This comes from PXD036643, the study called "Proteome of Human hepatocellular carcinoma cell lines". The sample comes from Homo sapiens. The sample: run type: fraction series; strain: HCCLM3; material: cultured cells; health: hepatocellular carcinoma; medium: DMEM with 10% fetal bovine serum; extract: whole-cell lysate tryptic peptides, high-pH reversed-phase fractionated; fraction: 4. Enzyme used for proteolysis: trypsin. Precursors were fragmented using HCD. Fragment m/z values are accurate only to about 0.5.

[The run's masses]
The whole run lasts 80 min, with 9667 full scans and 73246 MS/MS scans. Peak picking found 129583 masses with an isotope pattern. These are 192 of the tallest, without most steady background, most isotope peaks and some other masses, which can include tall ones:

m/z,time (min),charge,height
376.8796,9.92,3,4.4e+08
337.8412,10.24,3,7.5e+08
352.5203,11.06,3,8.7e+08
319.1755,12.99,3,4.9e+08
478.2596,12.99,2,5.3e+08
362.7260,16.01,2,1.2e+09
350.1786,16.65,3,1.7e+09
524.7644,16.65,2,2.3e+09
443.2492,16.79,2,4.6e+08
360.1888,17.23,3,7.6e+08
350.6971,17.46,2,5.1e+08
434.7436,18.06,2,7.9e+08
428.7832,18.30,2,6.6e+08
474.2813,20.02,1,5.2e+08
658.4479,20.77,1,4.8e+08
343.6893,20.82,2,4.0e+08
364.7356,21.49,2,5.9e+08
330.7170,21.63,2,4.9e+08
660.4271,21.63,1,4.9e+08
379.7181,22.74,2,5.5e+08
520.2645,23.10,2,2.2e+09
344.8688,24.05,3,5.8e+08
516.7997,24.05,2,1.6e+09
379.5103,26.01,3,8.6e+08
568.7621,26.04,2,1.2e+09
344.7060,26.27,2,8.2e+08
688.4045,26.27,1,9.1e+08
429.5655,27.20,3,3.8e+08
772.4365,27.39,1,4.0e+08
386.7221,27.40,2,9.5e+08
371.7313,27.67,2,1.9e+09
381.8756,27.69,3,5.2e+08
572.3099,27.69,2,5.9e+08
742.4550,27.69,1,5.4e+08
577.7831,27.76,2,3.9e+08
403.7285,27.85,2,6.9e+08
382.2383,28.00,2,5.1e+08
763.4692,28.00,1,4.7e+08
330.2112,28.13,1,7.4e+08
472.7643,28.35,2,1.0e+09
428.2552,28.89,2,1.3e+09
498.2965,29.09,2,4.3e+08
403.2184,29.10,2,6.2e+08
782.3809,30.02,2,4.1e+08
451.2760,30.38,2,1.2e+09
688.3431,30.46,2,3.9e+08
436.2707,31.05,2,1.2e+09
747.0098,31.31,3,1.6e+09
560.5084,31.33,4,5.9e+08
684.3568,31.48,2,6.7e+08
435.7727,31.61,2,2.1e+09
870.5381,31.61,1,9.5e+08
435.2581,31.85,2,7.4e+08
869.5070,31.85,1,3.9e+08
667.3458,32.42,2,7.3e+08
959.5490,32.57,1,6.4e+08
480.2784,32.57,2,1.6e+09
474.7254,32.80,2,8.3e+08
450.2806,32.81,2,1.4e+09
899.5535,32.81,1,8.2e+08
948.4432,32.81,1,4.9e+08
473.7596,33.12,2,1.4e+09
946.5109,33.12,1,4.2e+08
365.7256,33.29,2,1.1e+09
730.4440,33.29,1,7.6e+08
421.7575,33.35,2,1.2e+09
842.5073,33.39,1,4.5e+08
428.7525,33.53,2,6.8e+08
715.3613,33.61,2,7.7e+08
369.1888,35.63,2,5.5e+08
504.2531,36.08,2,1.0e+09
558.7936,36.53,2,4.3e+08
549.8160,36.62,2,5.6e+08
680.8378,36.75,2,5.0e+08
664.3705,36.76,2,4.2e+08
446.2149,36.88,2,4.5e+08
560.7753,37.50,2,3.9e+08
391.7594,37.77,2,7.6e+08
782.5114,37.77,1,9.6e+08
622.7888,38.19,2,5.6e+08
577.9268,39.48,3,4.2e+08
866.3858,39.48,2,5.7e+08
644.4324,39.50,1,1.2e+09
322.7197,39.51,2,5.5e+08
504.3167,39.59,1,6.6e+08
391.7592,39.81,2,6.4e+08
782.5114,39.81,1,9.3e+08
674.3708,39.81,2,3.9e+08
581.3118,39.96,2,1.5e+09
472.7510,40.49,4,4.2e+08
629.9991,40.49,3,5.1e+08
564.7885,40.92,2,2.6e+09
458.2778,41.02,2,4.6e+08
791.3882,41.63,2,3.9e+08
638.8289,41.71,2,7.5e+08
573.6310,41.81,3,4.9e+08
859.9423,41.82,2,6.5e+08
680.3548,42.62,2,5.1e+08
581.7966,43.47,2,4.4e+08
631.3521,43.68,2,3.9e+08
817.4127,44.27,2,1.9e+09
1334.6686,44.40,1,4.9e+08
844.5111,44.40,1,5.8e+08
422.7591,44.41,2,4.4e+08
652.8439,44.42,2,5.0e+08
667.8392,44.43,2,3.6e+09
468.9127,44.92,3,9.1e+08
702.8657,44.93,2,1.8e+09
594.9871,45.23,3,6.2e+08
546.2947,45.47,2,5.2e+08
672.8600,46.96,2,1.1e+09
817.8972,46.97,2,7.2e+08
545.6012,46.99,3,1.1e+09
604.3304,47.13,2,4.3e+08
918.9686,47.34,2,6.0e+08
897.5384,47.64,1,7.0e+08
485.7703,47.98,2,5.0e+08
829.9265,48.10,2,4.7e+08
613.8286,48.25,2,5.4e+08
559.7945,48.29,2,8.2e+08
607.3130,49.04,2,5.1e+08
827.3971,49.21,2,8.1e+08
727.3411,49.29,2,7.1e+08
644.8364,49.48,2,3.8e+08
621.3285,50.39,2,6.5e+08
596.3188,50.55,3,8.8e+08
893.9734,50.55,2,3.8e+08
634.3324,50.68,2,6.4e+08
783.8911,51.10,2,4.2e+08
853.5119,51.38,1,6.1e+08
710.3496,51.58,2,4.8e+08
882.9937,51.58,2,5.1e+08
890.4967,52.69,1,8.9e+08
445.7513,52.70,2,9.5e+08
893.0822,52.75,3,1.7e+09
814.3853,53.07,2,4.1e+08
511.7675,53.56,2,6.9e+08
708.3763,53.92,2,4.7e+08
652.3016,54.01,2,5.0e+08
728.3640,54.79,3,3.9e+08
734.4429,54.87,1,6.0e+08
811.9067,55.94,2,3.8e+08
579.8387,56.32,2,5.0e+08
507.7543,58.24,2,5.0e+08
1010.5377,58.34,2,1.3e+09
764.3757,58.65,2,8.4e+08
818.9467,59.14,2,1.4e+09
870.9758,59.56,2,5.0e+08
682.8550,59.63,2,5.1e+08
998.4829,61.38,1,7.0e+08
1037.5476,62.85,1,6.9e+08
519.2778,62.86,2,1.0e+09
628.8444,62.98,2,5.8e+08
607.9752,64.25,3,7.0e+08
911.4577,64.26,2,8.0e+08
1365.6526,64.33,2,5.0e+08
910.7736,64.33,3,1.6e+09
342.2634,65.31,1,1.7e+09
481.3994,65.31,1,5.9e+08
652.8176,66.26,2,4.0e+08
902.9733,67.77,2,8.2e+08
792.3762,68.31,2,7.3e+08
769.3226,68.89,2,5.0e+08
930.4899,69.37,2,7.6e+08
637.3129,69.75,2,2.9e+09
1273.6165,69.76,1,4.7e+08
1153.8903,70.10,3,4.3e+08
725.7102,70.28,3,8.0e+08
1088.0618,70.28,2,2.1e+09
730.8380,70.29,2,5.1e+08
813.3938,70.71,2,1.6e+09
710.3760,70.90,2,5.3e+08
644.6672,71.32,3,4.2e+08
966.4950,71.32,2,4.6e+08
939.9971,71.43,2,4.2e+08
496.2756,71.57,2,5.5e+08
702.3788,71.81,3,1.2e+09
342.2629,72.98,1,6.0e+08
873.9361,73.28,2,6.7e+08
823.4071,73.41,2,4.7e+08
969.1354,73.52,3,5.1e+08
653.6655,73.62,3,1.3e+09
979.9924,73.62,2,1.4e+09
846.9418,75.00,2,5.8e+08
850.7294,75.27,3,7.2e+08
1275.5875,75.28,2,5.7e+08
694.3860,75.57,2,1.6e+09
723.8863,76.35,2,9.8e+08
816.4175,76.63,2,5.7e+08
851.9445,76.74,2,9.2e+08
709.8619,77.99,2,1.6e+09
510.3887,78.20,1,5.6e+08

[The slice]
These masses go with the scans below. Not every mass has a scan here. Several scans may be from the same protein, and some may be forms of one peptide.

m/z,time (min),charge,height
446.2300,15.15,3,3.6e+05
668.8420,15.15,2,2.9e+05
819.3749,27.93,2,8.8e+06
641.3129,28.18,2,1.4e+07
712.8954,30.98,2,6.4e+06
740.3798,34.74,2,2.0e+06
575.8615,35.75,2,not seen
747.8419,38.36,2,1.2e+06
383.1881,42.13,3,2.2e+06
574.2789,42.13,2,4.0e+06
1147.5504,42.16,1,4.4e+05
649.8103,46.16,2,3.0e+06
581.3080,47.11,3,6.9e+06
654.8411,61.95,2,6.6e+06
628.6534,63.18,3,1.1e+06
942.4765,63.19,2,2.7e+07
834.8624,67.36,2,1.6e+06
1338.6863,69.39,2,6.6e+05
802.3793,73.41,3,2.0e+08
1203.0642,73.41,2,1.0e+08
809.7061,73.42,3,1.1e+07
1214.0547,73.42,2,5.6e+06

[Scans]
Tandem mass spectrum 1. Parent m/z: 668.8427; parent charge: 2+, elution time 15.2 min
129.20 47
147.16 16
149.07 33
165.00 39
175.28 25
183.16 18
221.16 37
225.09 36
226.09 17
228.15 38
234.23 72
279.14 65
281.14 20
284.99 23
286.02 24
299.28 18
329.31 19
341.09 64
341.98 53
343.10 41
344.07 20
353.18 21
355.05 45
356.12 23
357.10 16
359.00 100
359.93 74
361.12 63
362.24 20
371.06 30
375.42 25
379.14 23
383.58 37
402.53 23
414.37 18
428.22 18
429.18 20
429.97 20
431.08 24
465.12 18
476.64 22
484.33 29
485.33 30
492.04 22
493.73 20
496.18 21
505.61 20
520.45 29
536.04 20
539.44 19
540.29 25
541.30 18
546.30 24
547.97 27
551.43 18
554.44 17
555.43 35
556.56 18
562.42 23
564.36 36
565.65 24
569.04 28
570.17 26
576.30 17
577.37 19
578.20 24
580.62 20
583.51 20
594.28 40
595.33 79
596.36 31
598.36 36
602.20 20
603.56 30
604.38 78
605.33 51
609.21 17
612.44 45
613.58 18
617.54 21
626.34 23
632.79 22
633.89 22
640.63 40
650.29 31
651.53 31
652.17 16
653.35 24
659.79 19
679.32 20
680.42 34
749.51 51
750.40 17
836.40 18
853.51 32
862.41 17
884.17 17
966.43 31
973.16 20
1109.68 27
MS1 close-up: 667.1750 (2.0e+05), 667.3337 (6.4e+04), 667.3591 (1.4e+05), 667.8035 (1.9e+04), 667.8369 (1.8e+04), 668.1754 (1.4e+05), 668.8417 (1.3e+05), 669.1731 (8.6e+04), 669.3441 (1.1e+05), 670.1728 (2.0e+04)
Assignments: 147.16 [y1 +K]; 234.23 [y2 +S]; 484.33 [y4 +IH]; 612.44 [y5 +Q]; 749.51 [y6 +H]; 375.42 [y6 2+]; 862.41 [y7 +L]; 1109.68 [y9 +SC[Carbamidomethyl]]; 555.43 [y9 2+]; 228.15 [b2 +IN]; 853.51 [b7]; 966.43 [b8 +I]; 129.20 [y1-H2O]; 836.40 [b7-NH3]; 659.79 [parent-H2O 2+]; 613.58 [y5 isotope]; 750.40 [y6 isotope]
Peptide call: INSC[Carbamidomethyl]LHQIHSK
Estimated confidence: 99%
From: Ras and Rab interactor 3 (RIN3, Q8TB24)

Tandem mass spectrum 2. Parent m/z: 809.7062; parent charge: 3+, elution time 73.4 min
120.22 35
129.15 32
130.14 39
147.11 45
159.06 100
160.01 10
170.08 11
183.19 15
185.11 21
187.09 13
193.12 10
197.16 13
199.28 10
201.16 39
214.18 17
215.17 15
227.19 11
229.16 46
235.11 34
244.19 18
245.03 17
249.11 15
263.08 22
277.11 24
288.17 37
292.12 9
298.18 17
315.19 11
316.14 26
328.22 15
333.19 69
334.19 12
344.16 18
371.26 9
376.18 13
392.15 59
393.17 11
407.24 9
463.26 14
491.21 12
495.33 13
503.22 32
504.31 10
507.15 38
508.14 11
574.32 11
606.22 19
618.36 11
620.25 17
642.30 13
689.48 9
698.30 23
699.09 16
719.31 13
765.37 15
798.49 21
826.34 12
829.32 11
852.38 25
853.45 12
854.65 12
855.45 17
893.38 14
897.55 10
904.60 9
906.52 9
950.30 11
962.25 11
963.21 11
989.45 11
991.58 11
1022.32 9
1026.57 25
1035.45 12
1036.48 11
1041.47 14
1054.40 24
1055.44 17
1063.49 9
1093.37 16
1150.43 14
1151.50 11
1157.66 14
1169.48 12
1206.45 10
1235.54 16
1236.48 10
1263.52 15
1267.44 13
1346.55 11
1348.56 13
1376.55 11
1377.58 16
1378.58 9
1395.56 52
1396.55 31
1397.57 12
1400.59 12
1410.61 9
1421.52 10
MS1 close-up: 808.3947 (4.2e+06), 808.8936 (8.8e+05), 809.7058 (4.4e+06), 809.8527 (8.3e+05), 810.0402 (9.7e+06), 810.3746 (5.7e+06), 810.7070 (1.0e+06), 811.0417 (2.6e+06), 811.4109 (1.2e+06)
Assignments: none
Peptide call: no reliable match

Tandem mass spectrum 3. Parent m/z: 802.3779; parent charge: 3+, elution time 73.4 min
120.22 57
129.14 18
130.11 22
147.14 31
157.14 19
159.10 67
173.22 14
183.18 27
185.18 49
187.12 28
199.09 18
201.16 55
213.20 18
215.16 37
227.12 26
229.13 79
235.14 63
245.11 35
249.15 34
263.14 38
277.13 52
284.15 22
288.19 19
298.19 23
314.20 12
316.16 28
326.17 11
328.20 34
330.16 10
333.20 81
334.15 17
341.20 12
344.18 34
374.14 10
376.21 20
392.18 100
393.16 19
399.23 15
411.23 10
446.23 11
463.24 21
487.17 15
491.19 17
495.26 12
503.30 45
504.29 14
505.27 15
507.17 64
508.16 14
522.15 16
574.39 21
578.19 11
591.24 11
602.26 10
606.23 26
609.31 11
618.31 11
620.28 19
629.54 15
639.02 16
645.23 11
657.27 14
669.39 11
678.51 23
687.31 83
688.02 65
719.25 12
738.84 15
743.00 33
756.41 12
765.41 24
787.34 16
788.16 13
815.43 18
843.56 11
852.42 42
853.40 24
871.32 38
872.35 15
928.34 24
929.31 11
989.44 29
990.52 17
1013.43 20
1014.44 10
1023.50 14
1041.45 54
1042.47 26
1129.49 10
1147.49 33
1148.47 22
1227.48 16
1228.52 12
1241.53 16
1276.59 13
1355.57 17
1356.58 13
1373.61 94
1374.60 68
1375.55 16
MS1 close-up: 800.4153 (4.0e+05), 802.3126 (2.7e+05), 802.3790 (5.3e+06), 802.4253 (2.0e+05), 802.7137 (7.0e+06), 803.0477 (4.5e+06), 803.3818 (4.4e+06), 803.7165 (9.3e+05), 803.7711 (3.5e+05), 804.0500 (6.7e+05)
Assignments: 147.14 [y1 +K]; 333.20 [y2 +W]; 446.23 [y3 +I]; 503.30 [y4 +G]; 618.31 [y5 +D]; 765.41 [y6 +F]; 852.42 [y7 +S]; 989.44 [y8 +H]; 495.26 [y8 2+]; 1147.49 [y10 +GT]; 574.39 [y10 2+]; 1276.59 [y11 +E]; 639.02 [y11 2+]; 1373.61 [y12 +P]; 687.31 [y12 2+]; 787.34 [y14 2+ +AE]; 229.13 [b2 +ID]; 376.21 [b3 +F]; 505.27 [b4 +E]; 620.28 [b5 +D]; 719.25 [b6 +V]; 1129.49 [b10]; 129.14 [y1-H2O]; 130.11 [y1-NH3]; 316.16 [y2-NH3]; 602.26 [b5-H2O]; 201.16 [a2]; 120.22 [imm. F]; 159.10 [imm. W]; 504.29 [y4 isotope]; 853.40 [y7 isotope]; 990.52 [y8 isotope]; 1148.47 [y10 isotope]; 1374.60 [y12 isotope]
Peptide call: IDFEDVIAEPEGTHSFDGIWK
Estimated confidence: 99%
From: Caveolin-1 (CAV1, Q03135)

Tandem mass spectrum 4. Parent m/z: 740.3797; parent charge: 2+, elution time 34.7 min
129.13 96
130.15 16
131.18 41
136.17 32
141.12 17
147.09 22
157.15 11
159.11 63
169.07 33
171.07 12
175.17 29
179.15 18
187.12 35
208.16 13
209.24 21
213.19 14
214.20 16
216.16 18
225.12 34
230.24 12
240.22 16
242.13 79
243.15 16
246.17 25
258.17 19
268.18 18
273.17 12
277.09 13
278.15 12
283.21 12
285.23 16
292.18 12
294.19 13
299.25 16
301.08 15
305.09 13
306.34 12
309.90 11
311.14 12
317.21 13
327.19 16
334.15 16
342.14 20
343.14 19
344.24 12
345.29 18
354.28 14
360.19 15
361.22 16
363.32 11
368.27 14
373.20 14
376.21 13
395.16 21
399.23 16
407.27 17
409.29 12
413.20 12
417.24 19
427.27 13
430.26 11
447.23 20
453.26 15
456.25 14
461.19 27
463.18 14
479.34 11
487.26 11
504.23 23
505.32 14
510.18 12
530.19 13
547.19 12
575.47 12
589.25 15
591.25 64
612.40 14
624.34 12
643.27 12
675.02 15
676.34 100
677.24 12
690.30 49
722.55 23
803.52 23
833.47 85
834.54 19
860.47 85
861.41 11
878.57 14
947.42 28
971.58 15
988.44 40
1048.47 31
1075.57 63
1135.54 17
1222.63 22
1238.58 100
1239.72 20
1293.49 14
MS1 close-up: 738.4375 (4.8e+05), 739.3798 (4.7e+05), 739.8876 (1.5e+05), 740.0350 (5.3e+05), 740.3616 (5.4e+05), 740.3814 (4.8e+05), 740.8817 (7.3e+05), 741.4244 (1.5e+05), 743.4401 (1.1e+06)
Assignments: 175.17 [y1 +R]; 246.17 [y2 +A]; 360.19 [y3 +N]; 447.23 [y4 +S]; 504.23 [y5 +G]; 591.25 [y6 +S]; 690.30 [y7 +V]; 803.52 [y8 +L]; 860.47 [y9 +G]; 988.44 [y10 +Q]; 1075.57 [y11 +S]; 1238.58 [y12 +Y]; 242.13 [b2 +LQ]; 342.14 [y3-H2O]; 225.12 [b2-NH3]; 214.20 [a2]; 136.17 [imm. Y]; 861.41 [y9 isotope]; 1239.72 [y12 isotope]
Peptide call: LQYSQGLVSGSNAR
Estimated confidence: 99%
From: Translation initiation factor eIF2B subunit delta (EIF2B4, Q9UI10)

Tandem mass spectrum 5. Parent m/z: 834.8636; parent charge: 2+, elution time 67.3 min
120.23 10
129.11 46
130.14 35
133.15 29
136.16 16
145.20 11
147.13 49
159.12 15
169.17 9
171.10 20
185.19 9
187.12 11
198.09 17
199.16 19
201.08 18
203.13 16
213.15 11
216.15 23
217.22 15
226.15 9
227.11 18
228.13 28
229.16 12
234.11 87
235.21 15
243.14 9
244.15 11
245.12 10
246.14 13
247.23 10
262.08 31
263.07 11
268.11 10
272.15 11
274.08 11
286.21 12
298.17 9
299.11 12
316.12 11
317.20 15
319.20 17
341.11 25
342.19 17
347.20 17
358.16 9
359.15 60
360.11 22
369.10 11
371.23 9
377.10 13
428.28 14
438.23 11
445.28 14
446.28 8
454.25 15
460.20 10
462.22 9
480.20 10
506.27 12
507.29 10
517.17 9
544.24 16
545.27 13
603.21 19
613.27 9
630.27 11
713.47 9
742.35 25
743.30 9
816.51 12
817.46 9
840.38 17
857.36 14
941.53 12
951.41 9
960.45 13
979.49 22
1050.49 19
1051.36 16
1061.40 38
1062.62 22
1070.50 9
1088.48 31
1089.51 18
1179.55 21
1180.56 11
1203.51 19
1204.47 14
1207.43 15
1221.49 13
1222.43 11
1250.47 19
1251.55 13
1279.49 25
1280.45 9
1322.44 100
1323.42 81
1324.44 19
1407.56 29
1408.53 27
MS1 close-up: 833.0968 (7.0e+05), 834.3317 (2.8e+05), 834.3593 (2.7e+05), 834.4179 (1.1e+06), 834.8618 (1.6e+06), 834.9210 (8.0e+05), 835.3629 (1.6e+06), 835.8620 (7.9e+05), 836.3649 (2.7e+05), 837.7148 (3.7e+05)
Assignments: 147.13 [y1 +K]; 234.11 [y2 +S]; 347.20 [y3 +I]; 462.22 [y4 +D]; 613.27 [y5 +E[Cation:Na]]; 840.38 [y8 +GAV]; 941.53 [y9 +T]; 1088.48 [y10 +F]; 1203.51 [y11 +D]; 1407.56 [y13 +GF]; 262.08 [b2 +TC[Carbamidomethyl]]; 319.20 [b3 +G]; 1207.43 [b11]; 1322.44 [b12 +D]; 129.11 [y1-H2O]; 1070.50 [y10-H2O]; 438.23 [a4]; 1089.51 [y10 isotope]; 1204.47 [y11 isotope]; 1323.42 [b12 isotope]; 1408.53 [y13 isotope]
Peptide call: TC[Carbamidomethyl]GFDFTGAVEDISK + a sodium ion in place of a proton (+21.982 Da) (site open)
Estimated confidence: 90%
From: Aspartate aminotransferase, mitochondrial (GOT2, P00505)

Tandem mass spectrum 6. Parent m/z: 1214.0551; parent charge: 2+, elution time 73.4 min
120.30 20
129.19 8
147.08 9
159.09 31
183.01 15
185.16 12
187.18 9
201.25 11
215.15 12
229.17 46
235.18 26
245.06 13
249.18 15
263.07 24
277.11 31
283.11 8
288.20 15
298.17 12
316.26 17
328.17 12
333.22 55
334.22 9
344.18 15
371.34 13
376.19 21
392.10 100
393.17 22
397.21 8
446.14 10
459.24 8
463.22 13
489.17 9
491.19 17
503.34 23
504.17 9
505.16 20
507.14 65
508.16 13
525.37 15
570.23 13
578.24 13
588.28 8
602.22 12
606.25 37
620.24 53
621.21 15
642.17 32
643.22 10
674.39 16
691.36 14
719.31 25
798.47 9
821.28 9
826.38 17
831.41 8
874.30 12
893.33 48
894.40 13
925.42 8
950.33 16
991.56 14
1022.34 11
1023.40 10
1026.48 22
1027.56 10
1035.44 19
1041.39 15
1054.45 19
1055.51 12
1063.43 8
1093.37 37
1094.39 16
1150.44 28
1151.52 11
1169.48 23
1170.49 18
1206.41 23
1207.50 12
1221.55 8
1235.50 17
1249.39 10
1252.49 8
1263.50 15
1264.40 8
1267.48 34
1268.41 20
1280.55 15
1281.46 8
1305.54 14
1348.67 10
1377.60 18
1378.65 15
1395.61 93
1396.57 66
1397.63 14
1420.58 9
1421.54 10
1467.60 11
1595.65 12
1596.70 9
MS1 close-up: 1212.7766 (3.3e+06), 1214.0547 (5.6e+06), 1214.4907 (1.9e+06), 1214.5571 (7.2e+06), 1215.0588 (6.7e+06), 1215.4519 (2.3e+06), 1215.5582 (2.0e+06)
Assignments: none
Peptide call: no reliable match

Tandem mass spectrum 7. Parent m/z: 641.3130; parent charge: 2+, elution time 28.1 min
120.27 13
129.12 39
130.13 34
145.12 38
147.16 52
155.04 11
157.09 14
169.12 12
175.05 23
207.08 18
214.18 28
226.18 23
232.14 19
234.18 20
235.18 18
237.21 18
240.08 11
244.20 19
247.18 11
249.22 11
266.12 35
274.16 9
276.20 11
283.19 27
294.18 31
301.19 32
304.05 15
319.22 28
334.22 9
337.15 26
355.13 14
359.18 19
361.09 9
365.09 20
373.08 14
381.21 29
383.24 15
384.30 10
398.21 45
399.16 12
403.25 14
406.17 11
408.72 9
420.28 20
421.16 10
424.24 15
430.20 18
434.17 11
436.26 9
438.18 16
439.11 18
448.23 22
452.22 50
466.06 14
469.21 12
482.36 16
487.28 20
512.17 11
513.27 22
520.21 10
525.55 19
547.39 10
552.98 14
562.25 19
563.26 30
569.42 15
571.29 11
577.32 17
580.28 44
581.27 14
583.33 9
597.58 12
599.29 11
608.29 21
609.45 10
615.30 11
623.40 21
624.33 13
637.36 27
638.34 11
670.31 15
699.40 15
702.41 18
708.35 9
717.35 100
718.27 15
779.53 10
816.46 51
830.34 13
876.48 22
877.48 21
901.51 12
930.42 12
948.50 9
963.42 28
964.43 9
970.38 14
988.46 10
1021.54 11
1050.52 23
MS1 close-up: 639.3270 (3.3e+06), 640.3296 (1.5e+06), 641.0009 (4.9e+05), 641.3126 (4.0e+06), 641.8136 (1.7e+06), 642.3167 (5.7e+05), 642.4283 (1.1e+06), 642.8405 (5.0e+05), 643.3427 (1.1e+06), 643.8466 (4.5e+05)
Assignments: 147.16 [y1 +K]; 294.18 [y2 +F]; 381.21 [y3 +S]; 452.22 [y4 +A]; 580.28 [y5 +Q]; 717.35 [y6 +H]; 816.46 [y7 +V]; 408.72 [y7 2+]; 963.42 [y8 +F]; 482.36 [y8 2+]; 1050.52 [y9 +S]; 569.42 [y10 2+ +S]; 145.12 [b2 +SG]; 232.14 [b3 +S]; 319.22 [b4 +S]; 702.41 [b7 +FVH]; 830.34 [b8 +Q]; 901.51 [b9 +A]; 988.46 [b10 +S]; 129.12 [y1-H2O]; 276.20 [y2-H2O]; 563.26 [y5-NH3]; 699.40 [y6-H2O]; 214.18 [b3-H2O]; 301.19 [b4-H2O]; 448.23 [b5-H2O]; 438.18 [a5]; 581.27 [y5 isotope]; 718.27 [y6 isotope]; 964.43 [y8 isotope]
Peptide call: SGSSFVHQASFK
Estimated confidence: 99%
From: E3 SUMO-protein ligase RanBP2 (RANBP2, P49792)

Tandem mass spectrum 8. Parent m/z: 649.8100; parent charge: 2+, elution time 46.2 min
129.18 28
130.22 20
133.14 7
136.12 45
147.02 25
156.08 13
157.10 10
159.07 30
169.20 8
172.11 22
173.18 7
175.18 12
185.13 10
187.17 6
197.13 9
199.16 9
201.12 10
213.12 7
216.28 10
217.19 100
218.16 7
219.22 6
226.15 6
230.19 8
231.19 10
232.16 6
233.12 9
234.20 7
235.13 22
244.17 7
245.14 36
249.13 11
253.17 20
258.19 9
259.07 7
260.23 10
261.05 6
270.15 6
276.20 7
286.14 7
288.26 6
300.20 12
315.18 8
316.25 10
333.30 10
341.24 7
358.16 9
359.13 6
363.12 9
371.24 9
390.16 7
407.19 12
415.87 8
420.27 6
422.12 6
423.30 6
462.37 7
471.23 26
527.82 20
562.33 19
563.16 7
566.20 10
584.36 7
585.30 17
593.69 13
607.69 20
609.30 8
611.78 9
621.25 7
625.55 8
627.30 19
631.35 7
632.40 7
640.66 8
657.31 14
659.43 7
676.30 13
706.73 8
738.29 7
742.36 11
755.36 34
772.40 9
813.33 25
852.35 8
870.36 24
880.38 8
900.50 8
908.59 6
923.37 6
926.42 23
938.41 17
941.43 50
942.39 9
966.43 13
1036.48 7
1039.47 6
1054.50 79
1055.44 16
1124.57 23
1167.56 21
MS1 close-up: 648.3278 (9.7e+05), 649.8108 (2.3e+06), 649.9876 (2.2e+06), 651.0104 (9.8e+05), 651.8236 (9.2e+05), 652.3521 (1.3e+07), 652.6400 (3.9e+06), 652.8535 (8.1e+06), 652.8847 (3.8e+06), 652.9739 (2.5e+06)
Assignments: 147.02 [y1 +K]; 333.30 [y2 +W]; 420.27 [y3 +S]; 870.36 [y7]; 941.43 [y8 +A]; 471.23 [y8 2+]; 1054.50 [y9 +L]; 527.82 [y9 2+]; 1167.56 [y10 +L]; 584.36 [y10 2+]; 245.14 [b2 +ML]; 358.16 [b3 +L]; 566.20 [b5 +AD[Cation:Na]]; 966.43 [b9]; 129.18 [y1-H2O]; 315.18 [y2-H2O]; 852.35 [y7-H2O]; 923.37 [y8-H2O]; 1036.48 [y9-H2O]; 341.24 [b3-NH3]; 676.30 [b6-H2O]; 217.19 [a2]; 938.41 [a9]; 640.66 [parent-H2O 2+]; 159.07 [imm. W]; 942.39 [y8 isotope]; 1055.44 [y9 isotope]
Peptide call: MLLADQGQSWK with a sodium ion in place of a proton (+21.982 Da) (unlocalised)
Estimated confidence: 90%
From: Glutathione S-transferase P (GSTP1, P09211)

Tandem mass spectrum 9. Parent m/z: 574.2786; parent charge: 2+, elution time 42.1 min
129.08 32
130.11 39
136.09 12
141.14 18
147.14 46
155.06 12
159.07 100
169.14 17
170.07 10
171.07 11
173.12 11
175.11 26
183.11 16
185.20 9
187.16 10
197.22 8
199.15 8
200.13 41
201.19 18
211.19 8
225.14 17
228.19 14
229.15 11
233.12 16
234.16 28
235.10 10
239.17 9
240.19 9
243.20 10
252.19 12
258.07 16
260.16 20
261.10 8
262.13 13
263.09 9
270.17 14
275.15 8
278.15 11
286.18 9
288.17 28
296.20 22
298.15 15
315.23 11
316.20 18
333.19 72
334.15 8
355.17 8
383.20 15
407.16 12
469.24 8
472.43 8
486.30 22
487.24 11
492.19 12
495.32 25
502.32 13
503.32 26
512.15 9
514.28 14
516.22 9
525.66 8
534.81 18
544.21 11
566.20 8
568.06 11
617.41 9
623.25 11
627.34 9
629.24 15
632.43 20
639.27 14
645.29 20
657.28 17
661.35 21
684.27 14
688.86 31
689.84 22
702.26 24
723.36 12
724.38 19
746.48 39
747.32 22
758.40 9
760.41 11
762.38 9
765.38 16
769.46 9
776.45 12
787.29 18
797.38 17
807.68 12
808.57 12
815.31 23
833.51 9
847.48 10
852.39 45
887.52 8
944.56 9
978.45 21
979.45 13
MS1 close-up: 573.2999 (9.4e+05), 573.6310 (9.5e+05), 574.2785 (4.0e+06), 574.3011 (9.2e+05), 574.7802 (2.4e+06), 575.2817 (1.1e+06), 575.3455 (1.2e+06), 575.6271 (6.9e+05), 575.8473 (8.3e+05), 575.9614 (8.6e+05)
Relative to scan 3, this peptide measures about 1257.57 Da lighter. Recurring here: scan 3's y1, y2, y4, y6 and y7.
Assignments: 147.14 [y1 +K]; 333.19 [y2 +W]; 503.32 [y4 +GI]; 765.38 [y6 +FD]; 852.39 [y7 +S]; 296.20 [b3 +GTH]; 383.20 [b4 +S]; 645.29 [b6 +FD]; 702.26 [b7 +G]; 815.31 [b8 +I]; 129.08 [y1-H2O]; 130.11 [y1-NH3]; 316.20 [y2-NH3]; 141.14 [b2-H2O]; 278.15 [b3-H2O]; 684.27 [b7-H2O]; 797.38 [b8-H2O]; 355.17 [a4]; 486.30 [y4-NH3 or y8-H2O 2+]
Peptide call: GTHSFDGIWK
Estimated confidence: 99%
From: Caveolin-1 (CAV1, Q03135)

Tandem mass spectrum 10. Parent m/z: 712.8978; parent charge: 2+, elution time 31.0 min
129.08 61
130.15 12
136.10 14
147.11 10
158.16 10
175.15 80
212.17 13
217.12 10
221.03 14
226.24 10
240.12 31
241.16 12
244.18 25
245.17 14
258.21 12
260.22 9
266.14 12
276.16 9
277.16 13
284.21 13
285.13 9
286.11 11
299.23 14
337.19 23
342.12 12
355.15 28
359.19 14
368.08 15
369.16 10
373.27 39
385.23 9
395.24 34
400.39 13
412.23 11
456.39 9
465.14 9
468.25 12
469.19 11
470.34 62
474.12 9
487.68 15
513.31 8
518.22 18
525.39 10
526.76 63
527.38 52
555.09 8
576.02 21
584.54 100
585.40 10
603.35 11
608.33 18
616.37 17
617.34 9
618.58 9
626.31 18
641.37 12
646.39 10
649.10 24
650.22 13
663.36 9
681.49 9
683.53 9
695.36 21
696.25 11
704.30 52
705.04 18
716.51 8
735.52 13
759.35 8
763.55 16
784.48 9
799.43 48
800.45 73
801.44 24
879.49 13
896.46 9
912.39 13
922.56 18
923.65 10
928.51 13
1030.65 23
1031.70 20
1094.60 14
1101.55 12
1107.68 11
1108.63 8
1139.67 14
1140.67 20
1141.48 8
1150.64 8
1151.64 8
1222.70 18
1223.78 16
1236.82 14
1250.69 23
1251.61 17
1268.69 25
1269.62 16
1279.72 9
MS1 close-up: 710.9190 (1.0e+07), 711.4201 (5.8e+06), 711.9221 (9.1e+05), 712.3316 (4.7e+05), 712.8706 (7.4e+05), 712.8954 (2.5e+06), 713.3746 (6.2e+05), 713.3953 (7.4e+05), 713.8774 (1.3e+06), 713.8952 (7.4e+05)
Assignments: 175.15 [y1 +R]; 513.31 [y4 +PIQ]; 641.37 [y5 +K]; 1030.65 [y8 +LYL]; 584.54 [y9 2+ +D[Cation:Na]]; 649.10 [y10 2+ +E]; 258.21 [b2 +KE]; 395.24 [b3 +D[Cation:Na]]; 784.48 [b6 +LYL]; 912.39 [b7 +K]; 1250.69 [b10 +PIQ]; 240.12 [b2-H2O]; 704.30 [parent-H2O 2+]; 136.10 [imm. Y]; 1251.61 [b10 isotope]
Peptide call: KEDLYLKPIQR + a sodium ion in place of a proton (+21.982 Da) (site open)
Estimated confidence: 90%
From: Elongation factor 2 (EEF2, P13639)

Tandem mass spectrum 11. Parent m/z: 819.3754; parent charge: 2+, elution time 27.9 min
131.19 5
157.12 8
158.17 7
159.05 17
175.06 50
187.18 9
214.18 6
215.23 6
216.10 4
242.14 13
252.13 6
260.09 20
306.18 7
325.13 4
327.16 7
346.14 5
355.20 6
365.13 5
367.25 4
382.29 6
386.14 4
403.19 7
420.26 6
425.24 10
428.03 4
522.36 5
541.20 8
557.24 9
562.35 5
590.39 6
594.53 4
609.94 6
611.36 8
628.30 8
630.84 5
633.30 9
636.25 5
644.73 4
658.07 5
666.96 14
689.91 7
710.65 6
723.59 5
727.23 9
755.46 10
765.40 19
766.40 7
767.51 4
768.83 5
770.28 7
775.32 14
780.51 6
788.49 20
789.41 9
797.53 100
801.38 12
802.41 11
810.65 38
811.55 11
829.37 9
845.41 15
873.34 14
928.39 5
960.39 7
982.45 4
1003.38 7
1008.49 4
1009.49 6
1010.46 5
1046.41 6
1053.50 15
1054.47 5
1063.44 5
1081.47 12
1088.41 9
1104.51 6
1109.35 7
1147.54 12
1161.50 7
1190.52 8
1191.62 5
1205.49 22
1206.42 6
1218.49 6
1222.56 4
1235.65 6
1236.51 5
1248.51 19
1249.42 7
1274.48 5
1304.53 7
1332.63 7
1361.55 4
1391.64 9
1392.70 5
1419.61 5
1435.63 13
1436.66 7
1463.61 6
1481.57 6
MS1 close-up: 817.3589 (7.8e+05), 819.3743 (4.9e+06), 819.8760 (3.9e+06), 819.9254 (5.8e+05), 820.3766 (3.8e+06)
Assignments: 175.06 [y1 +R]; 306.18 [y2 +M]; 420.26 [y3 +N]; 628.30 [y5 +AH]; 765.40 [y6 +H]; 633.30 [y10 2+]; 689.91 [y11 2+ +I]; 768.83 [y13 2+ +GT]; 159.05 [b2 +TG]; 260.09 [b3 +T]; 873.34 [b8]; 1010.46 [b9 +H]; 1081.47 [b10 +A]; 541.20 [b10 2+]; 1218.49 [b11 +H]; 1332.63 [b12 +N]; 666.96 [b12 2+]; 1463.61 [b13 +M]; 157.12 [y1-H2O]; 403.19 [y3-NH3]; 1046.41 [y8-NH3]; 1147.54 [y9-NH3]; 1248.51 [y10-NH3]; 1361.55 [y11-NH3]; 242.14 [b3-H2O]; 355.20 [b4-H2O]; 131.19 [a2]; 845.41 [a8]; 982.45 [a9]; 1053.50 [a10]; 1190.52 [a11]; 1304.53 [a12]; 1435.63 [a13]; 557.24 [y4 or b6-H2O]; 810.65 [parent-H2O 2+]; 766.40 [y6 isotope]; 1249.42 [y10-NH3 isotope]
Peptide call: TGTITTFEHAHNMR with a sodium ion in place of a proton (+21.982 Da); the site is not settled
Estimated confidence: 90%
From: Elongation factor 2 (EEF2, P13639)

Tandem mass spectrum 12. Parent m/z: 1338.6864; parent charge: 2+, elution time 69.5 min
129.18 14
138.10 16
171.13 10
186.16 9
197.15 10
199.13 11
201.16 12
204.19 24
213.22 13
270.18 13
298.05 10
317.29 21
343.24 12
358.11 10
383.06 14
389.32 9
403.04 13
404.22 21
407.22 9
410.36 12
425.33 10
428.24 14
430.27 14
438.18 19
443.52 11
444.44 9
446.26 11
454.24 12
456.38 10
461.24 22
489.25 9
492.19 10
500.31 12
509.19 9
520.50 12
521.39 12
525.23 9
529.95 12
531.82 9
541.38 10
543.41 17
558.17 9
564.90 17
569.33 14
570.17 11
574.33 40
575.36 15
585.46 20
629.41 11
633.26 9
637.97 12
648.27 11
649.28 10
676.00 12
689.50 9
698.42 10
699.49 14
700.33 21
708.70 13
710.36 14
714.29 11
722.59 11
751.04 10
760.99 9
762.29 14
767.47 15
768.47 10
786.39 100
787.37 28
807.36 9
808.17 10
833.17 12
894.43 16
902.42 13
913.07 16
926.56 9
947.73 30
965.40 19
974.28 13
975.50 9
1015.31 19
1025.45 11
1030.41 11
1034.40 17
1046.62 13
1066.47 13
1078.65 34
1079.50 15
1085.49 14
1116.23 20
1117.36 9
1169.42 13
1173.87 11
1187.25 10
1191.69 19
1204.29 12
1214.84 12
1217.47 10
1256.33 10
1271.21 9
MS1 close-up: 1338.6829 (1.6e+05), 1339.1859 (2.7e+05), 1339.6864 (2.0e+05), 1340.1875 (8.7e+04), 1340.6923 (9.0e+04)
Assignments: 204.19 [y2 +GK]; 317.29 [y3 +L]; 404.22 [y4 +S]; 461.24 [y5 +G]; 574.33 [y6 +L]; 689.50 [y7 +D]; 786.39 [y8 +P]; 1030.41 [y10 +ED]; 407.22 [b3 +KYD]; 649.28 [b5 +LE]; 807.36 [b7 +SA]; 894.43 [b8 +S]; 965.40 [b9 +A]; 1078.65 [b10 +I]; 1191.69 [b11 +L]; 186.16 [y2-H2O]; 575.36 [y6 isotope]; 787.37 [y8 isotope]; 1079.50 [b10 isotope]
Peptide call: KYDLESASAILPSSAIEDPDLGSLGK
Estimated confidence: 99%
From: Rab11 family-interacting protein 5 (RAB11FIP5, Q9BXF6)

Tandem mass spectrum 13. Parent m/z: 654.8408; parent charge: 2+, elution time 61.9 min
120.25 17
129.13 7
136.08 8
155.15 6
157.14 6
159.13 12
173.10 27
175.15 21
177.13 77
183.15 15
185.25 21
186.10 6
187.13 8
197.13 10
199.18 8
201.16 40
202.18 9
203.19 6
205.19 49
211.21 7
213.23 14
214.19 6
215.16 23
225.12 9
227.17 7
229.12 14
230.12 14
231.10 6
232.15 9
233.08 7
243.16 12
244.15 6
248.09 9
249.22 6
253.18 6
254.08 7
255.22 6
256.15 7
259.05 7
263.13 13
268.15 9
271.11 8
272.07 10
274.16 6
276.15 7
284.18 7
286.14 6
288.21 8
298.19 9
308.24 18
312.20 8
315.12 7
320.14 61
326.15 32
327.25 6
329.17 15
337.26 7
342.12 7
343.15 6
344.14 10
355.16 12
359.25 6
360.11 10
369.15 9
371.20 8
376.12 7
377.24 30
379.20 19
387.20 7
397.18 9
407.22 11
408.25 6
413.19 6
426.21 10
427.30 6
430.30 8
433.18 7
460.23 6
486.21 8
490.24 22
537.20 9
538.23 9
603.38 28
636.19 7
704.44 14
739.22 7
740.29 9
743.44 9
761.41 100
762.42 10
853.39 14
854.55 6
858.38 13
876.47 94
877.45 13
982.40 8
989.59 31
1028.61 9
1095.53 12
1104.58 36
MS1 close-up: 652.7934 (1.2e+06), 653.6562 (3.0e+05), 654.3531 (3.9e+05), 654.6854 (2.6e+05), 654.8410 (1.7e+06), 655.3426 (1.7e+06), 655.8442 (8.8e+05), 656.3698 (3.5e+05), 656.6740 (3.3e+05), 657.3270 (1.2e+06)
Assignments: 175.15 [y1 +R]; 276.15 [y2 +T]; 377.24 [y3 +T]; 490.24 [y4 +I]; 603.38 [y5 +L]; 704.44 [y6 +T]; 761.41 [y7 +G]; 876.47 [y8 +D]; 989.59 [y9 +L]; 1104.58 [y10 +D]; 205.19 [b2 +GF]; 320.14 [b3 +D]; 433.18 [b4 +L]; 157.14 [y1-H2O]; 259.05 [y2-NH3]; 359.25 [y3-H2O]; 743.44 [y7-H2O]; 187.13 [b2-H2O]; 177.13 [a2]; 762.42 [y7 isotope]; 877.45 [y8 isotope]
Peptide call: GFDLDGTLITTR
Estimated confidence: 99%
From: Bifunctional polynucleotide phosphatase/kinase (PNKP, Q96T60)

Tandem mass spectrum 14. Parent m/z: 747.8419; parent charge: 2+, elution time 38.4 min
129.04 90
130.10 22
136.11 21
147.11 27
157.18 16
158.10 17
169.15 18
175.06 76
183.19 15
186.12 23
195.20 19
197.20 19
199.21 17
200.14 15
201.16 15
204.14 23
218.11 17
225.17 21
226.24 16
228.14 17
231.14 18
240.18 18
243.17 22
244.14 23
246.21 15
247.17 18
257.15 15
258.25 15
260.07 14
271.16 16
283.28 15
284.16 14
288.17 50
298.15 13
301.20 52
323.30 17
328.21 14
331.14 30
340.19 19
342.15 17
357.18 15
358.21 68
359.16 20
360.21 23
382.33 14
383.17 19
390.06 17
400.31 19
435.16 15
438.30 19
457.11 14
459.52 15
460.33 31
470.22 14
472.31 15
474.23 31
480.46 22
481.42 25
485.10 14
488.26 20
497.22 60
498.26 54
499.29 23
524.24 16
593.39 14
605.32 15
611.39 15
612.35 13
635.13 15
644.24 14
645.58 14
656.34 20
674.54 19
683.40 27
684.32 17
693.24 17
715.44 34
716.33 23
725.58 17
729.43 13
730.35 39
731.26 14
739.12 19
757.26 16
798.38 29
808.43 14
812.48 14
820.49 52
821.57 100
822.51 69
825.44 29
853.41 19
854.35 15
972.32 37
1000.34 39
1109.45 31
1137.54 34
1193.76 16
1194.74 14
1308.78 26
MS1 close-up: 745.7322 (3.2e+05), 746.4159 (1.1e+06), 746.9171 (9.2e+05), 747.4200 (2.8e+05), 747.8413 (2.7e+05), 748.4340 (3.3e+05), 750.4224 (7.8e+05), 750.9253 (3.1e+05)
Assignments: 147.11 [y1 +K]; 204.14 [y2 +G]; 301.20 [y3 +P]; 358.21 [y4 +G]; 244.14 [b2 +RS]; 359.16 [b3 +D]; 474.23 [b4 +D]; 605.32 [b5 +M]; 853.41 [b7 +FT]; 1000.34 [b8 +F]; 1137.54 [b9 +H]; 186.12 [y2-H2O]; 340.19 [y4-H2O]; 342.15 [b3-NH3]; 457.11 [b4-NH3]; 331.14 [a3]; 129.04 [a1 or y1-H2O]; 739.12 [parent-H2O 2+]
Peptide call: RSDDMFTFHGPGK
Estimated confidence: 99%
From: E3 SUMO-protein ligase RanBP2 (RANBP2, P49792)

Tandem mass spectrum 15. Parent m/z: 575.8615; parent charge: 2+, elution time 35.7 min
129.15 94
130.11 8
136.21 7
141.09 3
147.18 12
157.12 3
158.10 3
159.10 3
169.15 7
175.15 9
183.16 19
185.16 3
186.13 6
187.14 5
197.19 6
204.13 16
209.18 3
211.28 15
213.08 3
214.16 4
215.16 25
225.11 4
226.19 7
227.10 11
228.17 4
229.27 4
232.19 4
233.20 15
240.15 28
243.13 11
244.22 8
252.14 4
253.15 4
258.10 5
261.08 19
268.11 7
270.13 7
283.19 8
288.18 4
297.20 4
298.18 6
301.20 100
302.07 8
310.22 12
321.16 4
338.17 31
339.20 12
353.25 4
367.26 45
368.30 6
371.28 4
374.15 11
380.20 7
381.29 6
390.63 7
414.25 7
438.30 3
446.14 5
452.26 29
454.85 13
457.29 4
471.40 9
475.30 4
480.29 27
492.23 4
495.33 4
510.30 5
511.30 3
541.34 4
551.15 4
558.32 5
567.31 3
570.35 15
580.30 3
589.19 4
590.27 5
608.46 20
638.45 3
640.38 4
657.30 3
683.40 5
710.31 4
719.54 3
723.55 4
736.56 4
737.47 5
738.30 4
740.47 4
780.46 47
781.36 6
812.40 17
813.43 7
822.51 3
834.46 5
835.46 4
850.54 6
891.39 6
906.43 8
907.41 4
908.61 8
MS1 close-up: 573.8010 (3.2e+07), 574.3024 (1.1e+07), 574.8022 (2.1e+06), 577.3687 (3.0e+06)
Assignments: 147.18 [y1 +K]; 204.13 [y2 +G]; 301.20 [y3 +P]; 414.25 [y4 +I]; 471.40 [y5 +G]; 570.35 [y6 +V]; 683.40 [y7 +I]; 780.46 [y8 +P]; 908.61 [y9 +K]; 454.85 [y9 2+]; 243.13 [b2 +LE]; 371.28 [b3 +K]; 737.47 [b7]; 850.54 [b8 +I]; 129.15 [y1-H2O]; 186.13 [y2-H2O]; 283.19 [y3-H2O]; 225.11 [b2-H2O]; 353.25 [b3-H2O]; 719.54 [b7-H2O]; 215.16 [a2]; 781.36 [y8 isotope]
Peptide call: LEKPIVGIPGK
Estimated confidence: 99%
From: Copine-8 (CPNE8, Q86YQ8)

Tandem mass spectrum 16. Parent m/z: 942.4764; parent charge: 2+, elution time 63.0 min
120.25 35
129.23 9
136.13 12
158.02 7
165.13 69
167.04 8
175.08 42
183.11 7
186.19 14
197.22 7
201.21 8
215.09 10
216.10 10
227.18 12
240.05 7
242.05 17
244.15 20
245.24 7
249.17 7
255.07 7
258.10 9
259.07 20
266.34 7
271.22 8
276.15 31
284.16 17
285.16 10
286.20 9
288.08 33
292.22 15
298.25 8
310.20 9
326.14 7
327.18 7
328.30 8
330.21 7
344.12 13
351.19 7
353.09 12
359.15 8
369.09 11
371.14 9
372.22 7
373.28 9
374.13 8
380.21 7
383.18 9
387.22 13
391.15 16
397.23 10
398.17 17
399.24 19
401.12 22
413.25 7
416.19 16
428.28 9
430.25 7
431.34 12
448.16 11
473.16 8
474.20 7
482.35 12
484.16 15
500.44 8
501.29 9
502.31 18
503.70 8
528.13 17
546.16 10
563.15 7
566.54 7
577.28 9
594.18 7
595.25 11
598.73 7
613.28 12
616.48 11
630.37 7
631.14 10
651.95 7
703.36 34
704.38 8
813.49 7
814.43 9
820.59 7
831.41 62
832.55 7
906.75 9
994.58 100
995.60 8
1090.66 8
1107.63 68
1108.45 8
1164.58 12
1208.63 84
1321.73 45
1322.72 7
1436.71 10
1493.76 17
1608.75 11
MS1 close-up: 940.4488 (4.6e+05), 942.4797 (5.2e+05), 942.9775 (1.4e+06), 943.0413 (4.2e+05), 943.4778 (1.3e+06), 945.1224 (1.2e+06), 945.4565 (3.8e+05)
Assignments: 175.08 [y1 +R]; 288.08 [y2 +L]; 401.12 [y3 +I]; 502.31 [y4 +T]; 616.48 [y5 +N]; 703.36 [y6 +S]; 831.41 [y7 +Q]; 994.58 [y8 +Y]; 1107.63 [y9 +L]; 1208.63 [y10 +T]; 1321.73 [y11 +L]; 1436.71 [y12 +D]; 1493.76 [y13 +G]; 1608.75 [y14 +D]; 276.15 [b2 +FQ]; 391.15 [b3 +D]; 448.16 [b4 +G]; 563.15 [b5 +D]; 158.02 [y1-NH3]; 271.22 [y2-NH3]; 383.18 [y3-H2O]; 813.49 [y7-H2O]; 814.43 [y7-NH3]; 1090.66 [y9-NH3]; 258.10 [b2-H2O]; 259.07 [b2-NH3]; 430.25 [b4-H2O]; 546.16 [b5-NH3]; 1164.58 [b10-NH3]; 136.13 [imm. Y]; 704.38 [y6 isotope]; 832.55 [y7 isotope]; 995.60 [y8 isotope]; 1108.45 [y9 isotope]; 1322.72 [y11 isotope]
Peptide call: FQDGDLTLYQSNTILR
Estimated confidence: 99%
From: Glutathione S-transferase P (GSTP1, P09211)

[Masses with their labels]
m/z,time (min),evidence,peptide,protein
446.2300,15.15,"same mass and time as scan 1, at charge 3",INSC[Carbamidomethyl]LHQIHSK,RIN3
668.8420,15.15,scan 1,INSC[Carbamidomethyl]LHQIHSK,RIN3
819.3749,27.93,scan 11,TGTITTFEHAHNMR with a sodium ion in place of a proton (+21.982 Da) (unlocalised),EEF2
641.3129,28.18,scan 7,SGSSFVHQASFK,RANBP2
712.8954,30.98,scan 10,KEDLYLKPIQR with a sodium ion in place of a proton (+21.982 Da) (unlocalised),EEF2
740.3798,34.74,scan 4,LQYSQGLVSGSNAR,EIF2B4
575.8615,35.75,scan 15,LEKPIVGIPGK,CPNE8
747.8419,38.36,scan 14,RSDDMFTFHGPGK,RANBP2
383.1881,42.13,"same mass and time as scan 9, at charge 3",GTHSFDGIWK,CAV1
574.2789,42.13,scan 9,GTHSFDGIWK,CAV1
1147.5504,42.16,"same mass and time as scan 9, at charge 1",GTHSFDGIWK,CAV1
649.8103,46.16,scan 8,MLLADQGQSWK with a sodium ion in place of a proton (+21.982 Da) (unlocalised),GSTP1
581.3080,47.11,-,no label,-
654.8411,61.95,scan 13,GFDLDGTLITTR,PNKP
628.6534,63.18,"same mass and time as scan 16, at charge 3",FQDGDLTLYQSNTILR,GSTP1
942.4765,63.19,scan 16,FQDGDLTLYQSNTILR,GSTP1
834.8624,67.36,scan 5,"TC[Carbamidomethyl]GFDFTGAVEDISK, carrying a sodium ion in place of a proton (+21.982 Da) at an undetermined site",GOT2
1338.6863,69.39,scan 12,KYDLESASAILPSSAIEDPDLGSLGK,RAB11FIP5
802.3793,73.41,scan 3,IDFEDVIAEPEGTHSFDGIWK,CAV1
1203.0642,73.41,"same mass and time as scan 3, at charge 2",IDFEDVIAEPEGTHSFDGIWK,CAV1
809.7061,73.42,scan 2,no label,-
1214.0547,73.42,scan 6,no label,-

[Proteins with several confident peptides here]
- Scans 3 and 9: 2 peptides of Caveolin-1 (CAV1, Q03135). These scans cover residues 66-86 of its 178 residues.
- Scans 7 and 14: 2 peptides of E3 SUMO-protein ligase RanBP2 (RANBP2, P49792). These scans cover residues 1127-1139 and 1447-1458 of its 3224 residues.
- Scans 8 and 16: 2 peptides of Glutathione S-transferase P (GSTP1, P09211). These scans cover residues 20-30 and 56-71 of its 210 residues.
- Scans 10 and 11: 2 peptides of Elongation factor 2 (EEF2, P13639). These scans cover residues 439-449 and 482-495 of its 858 residues.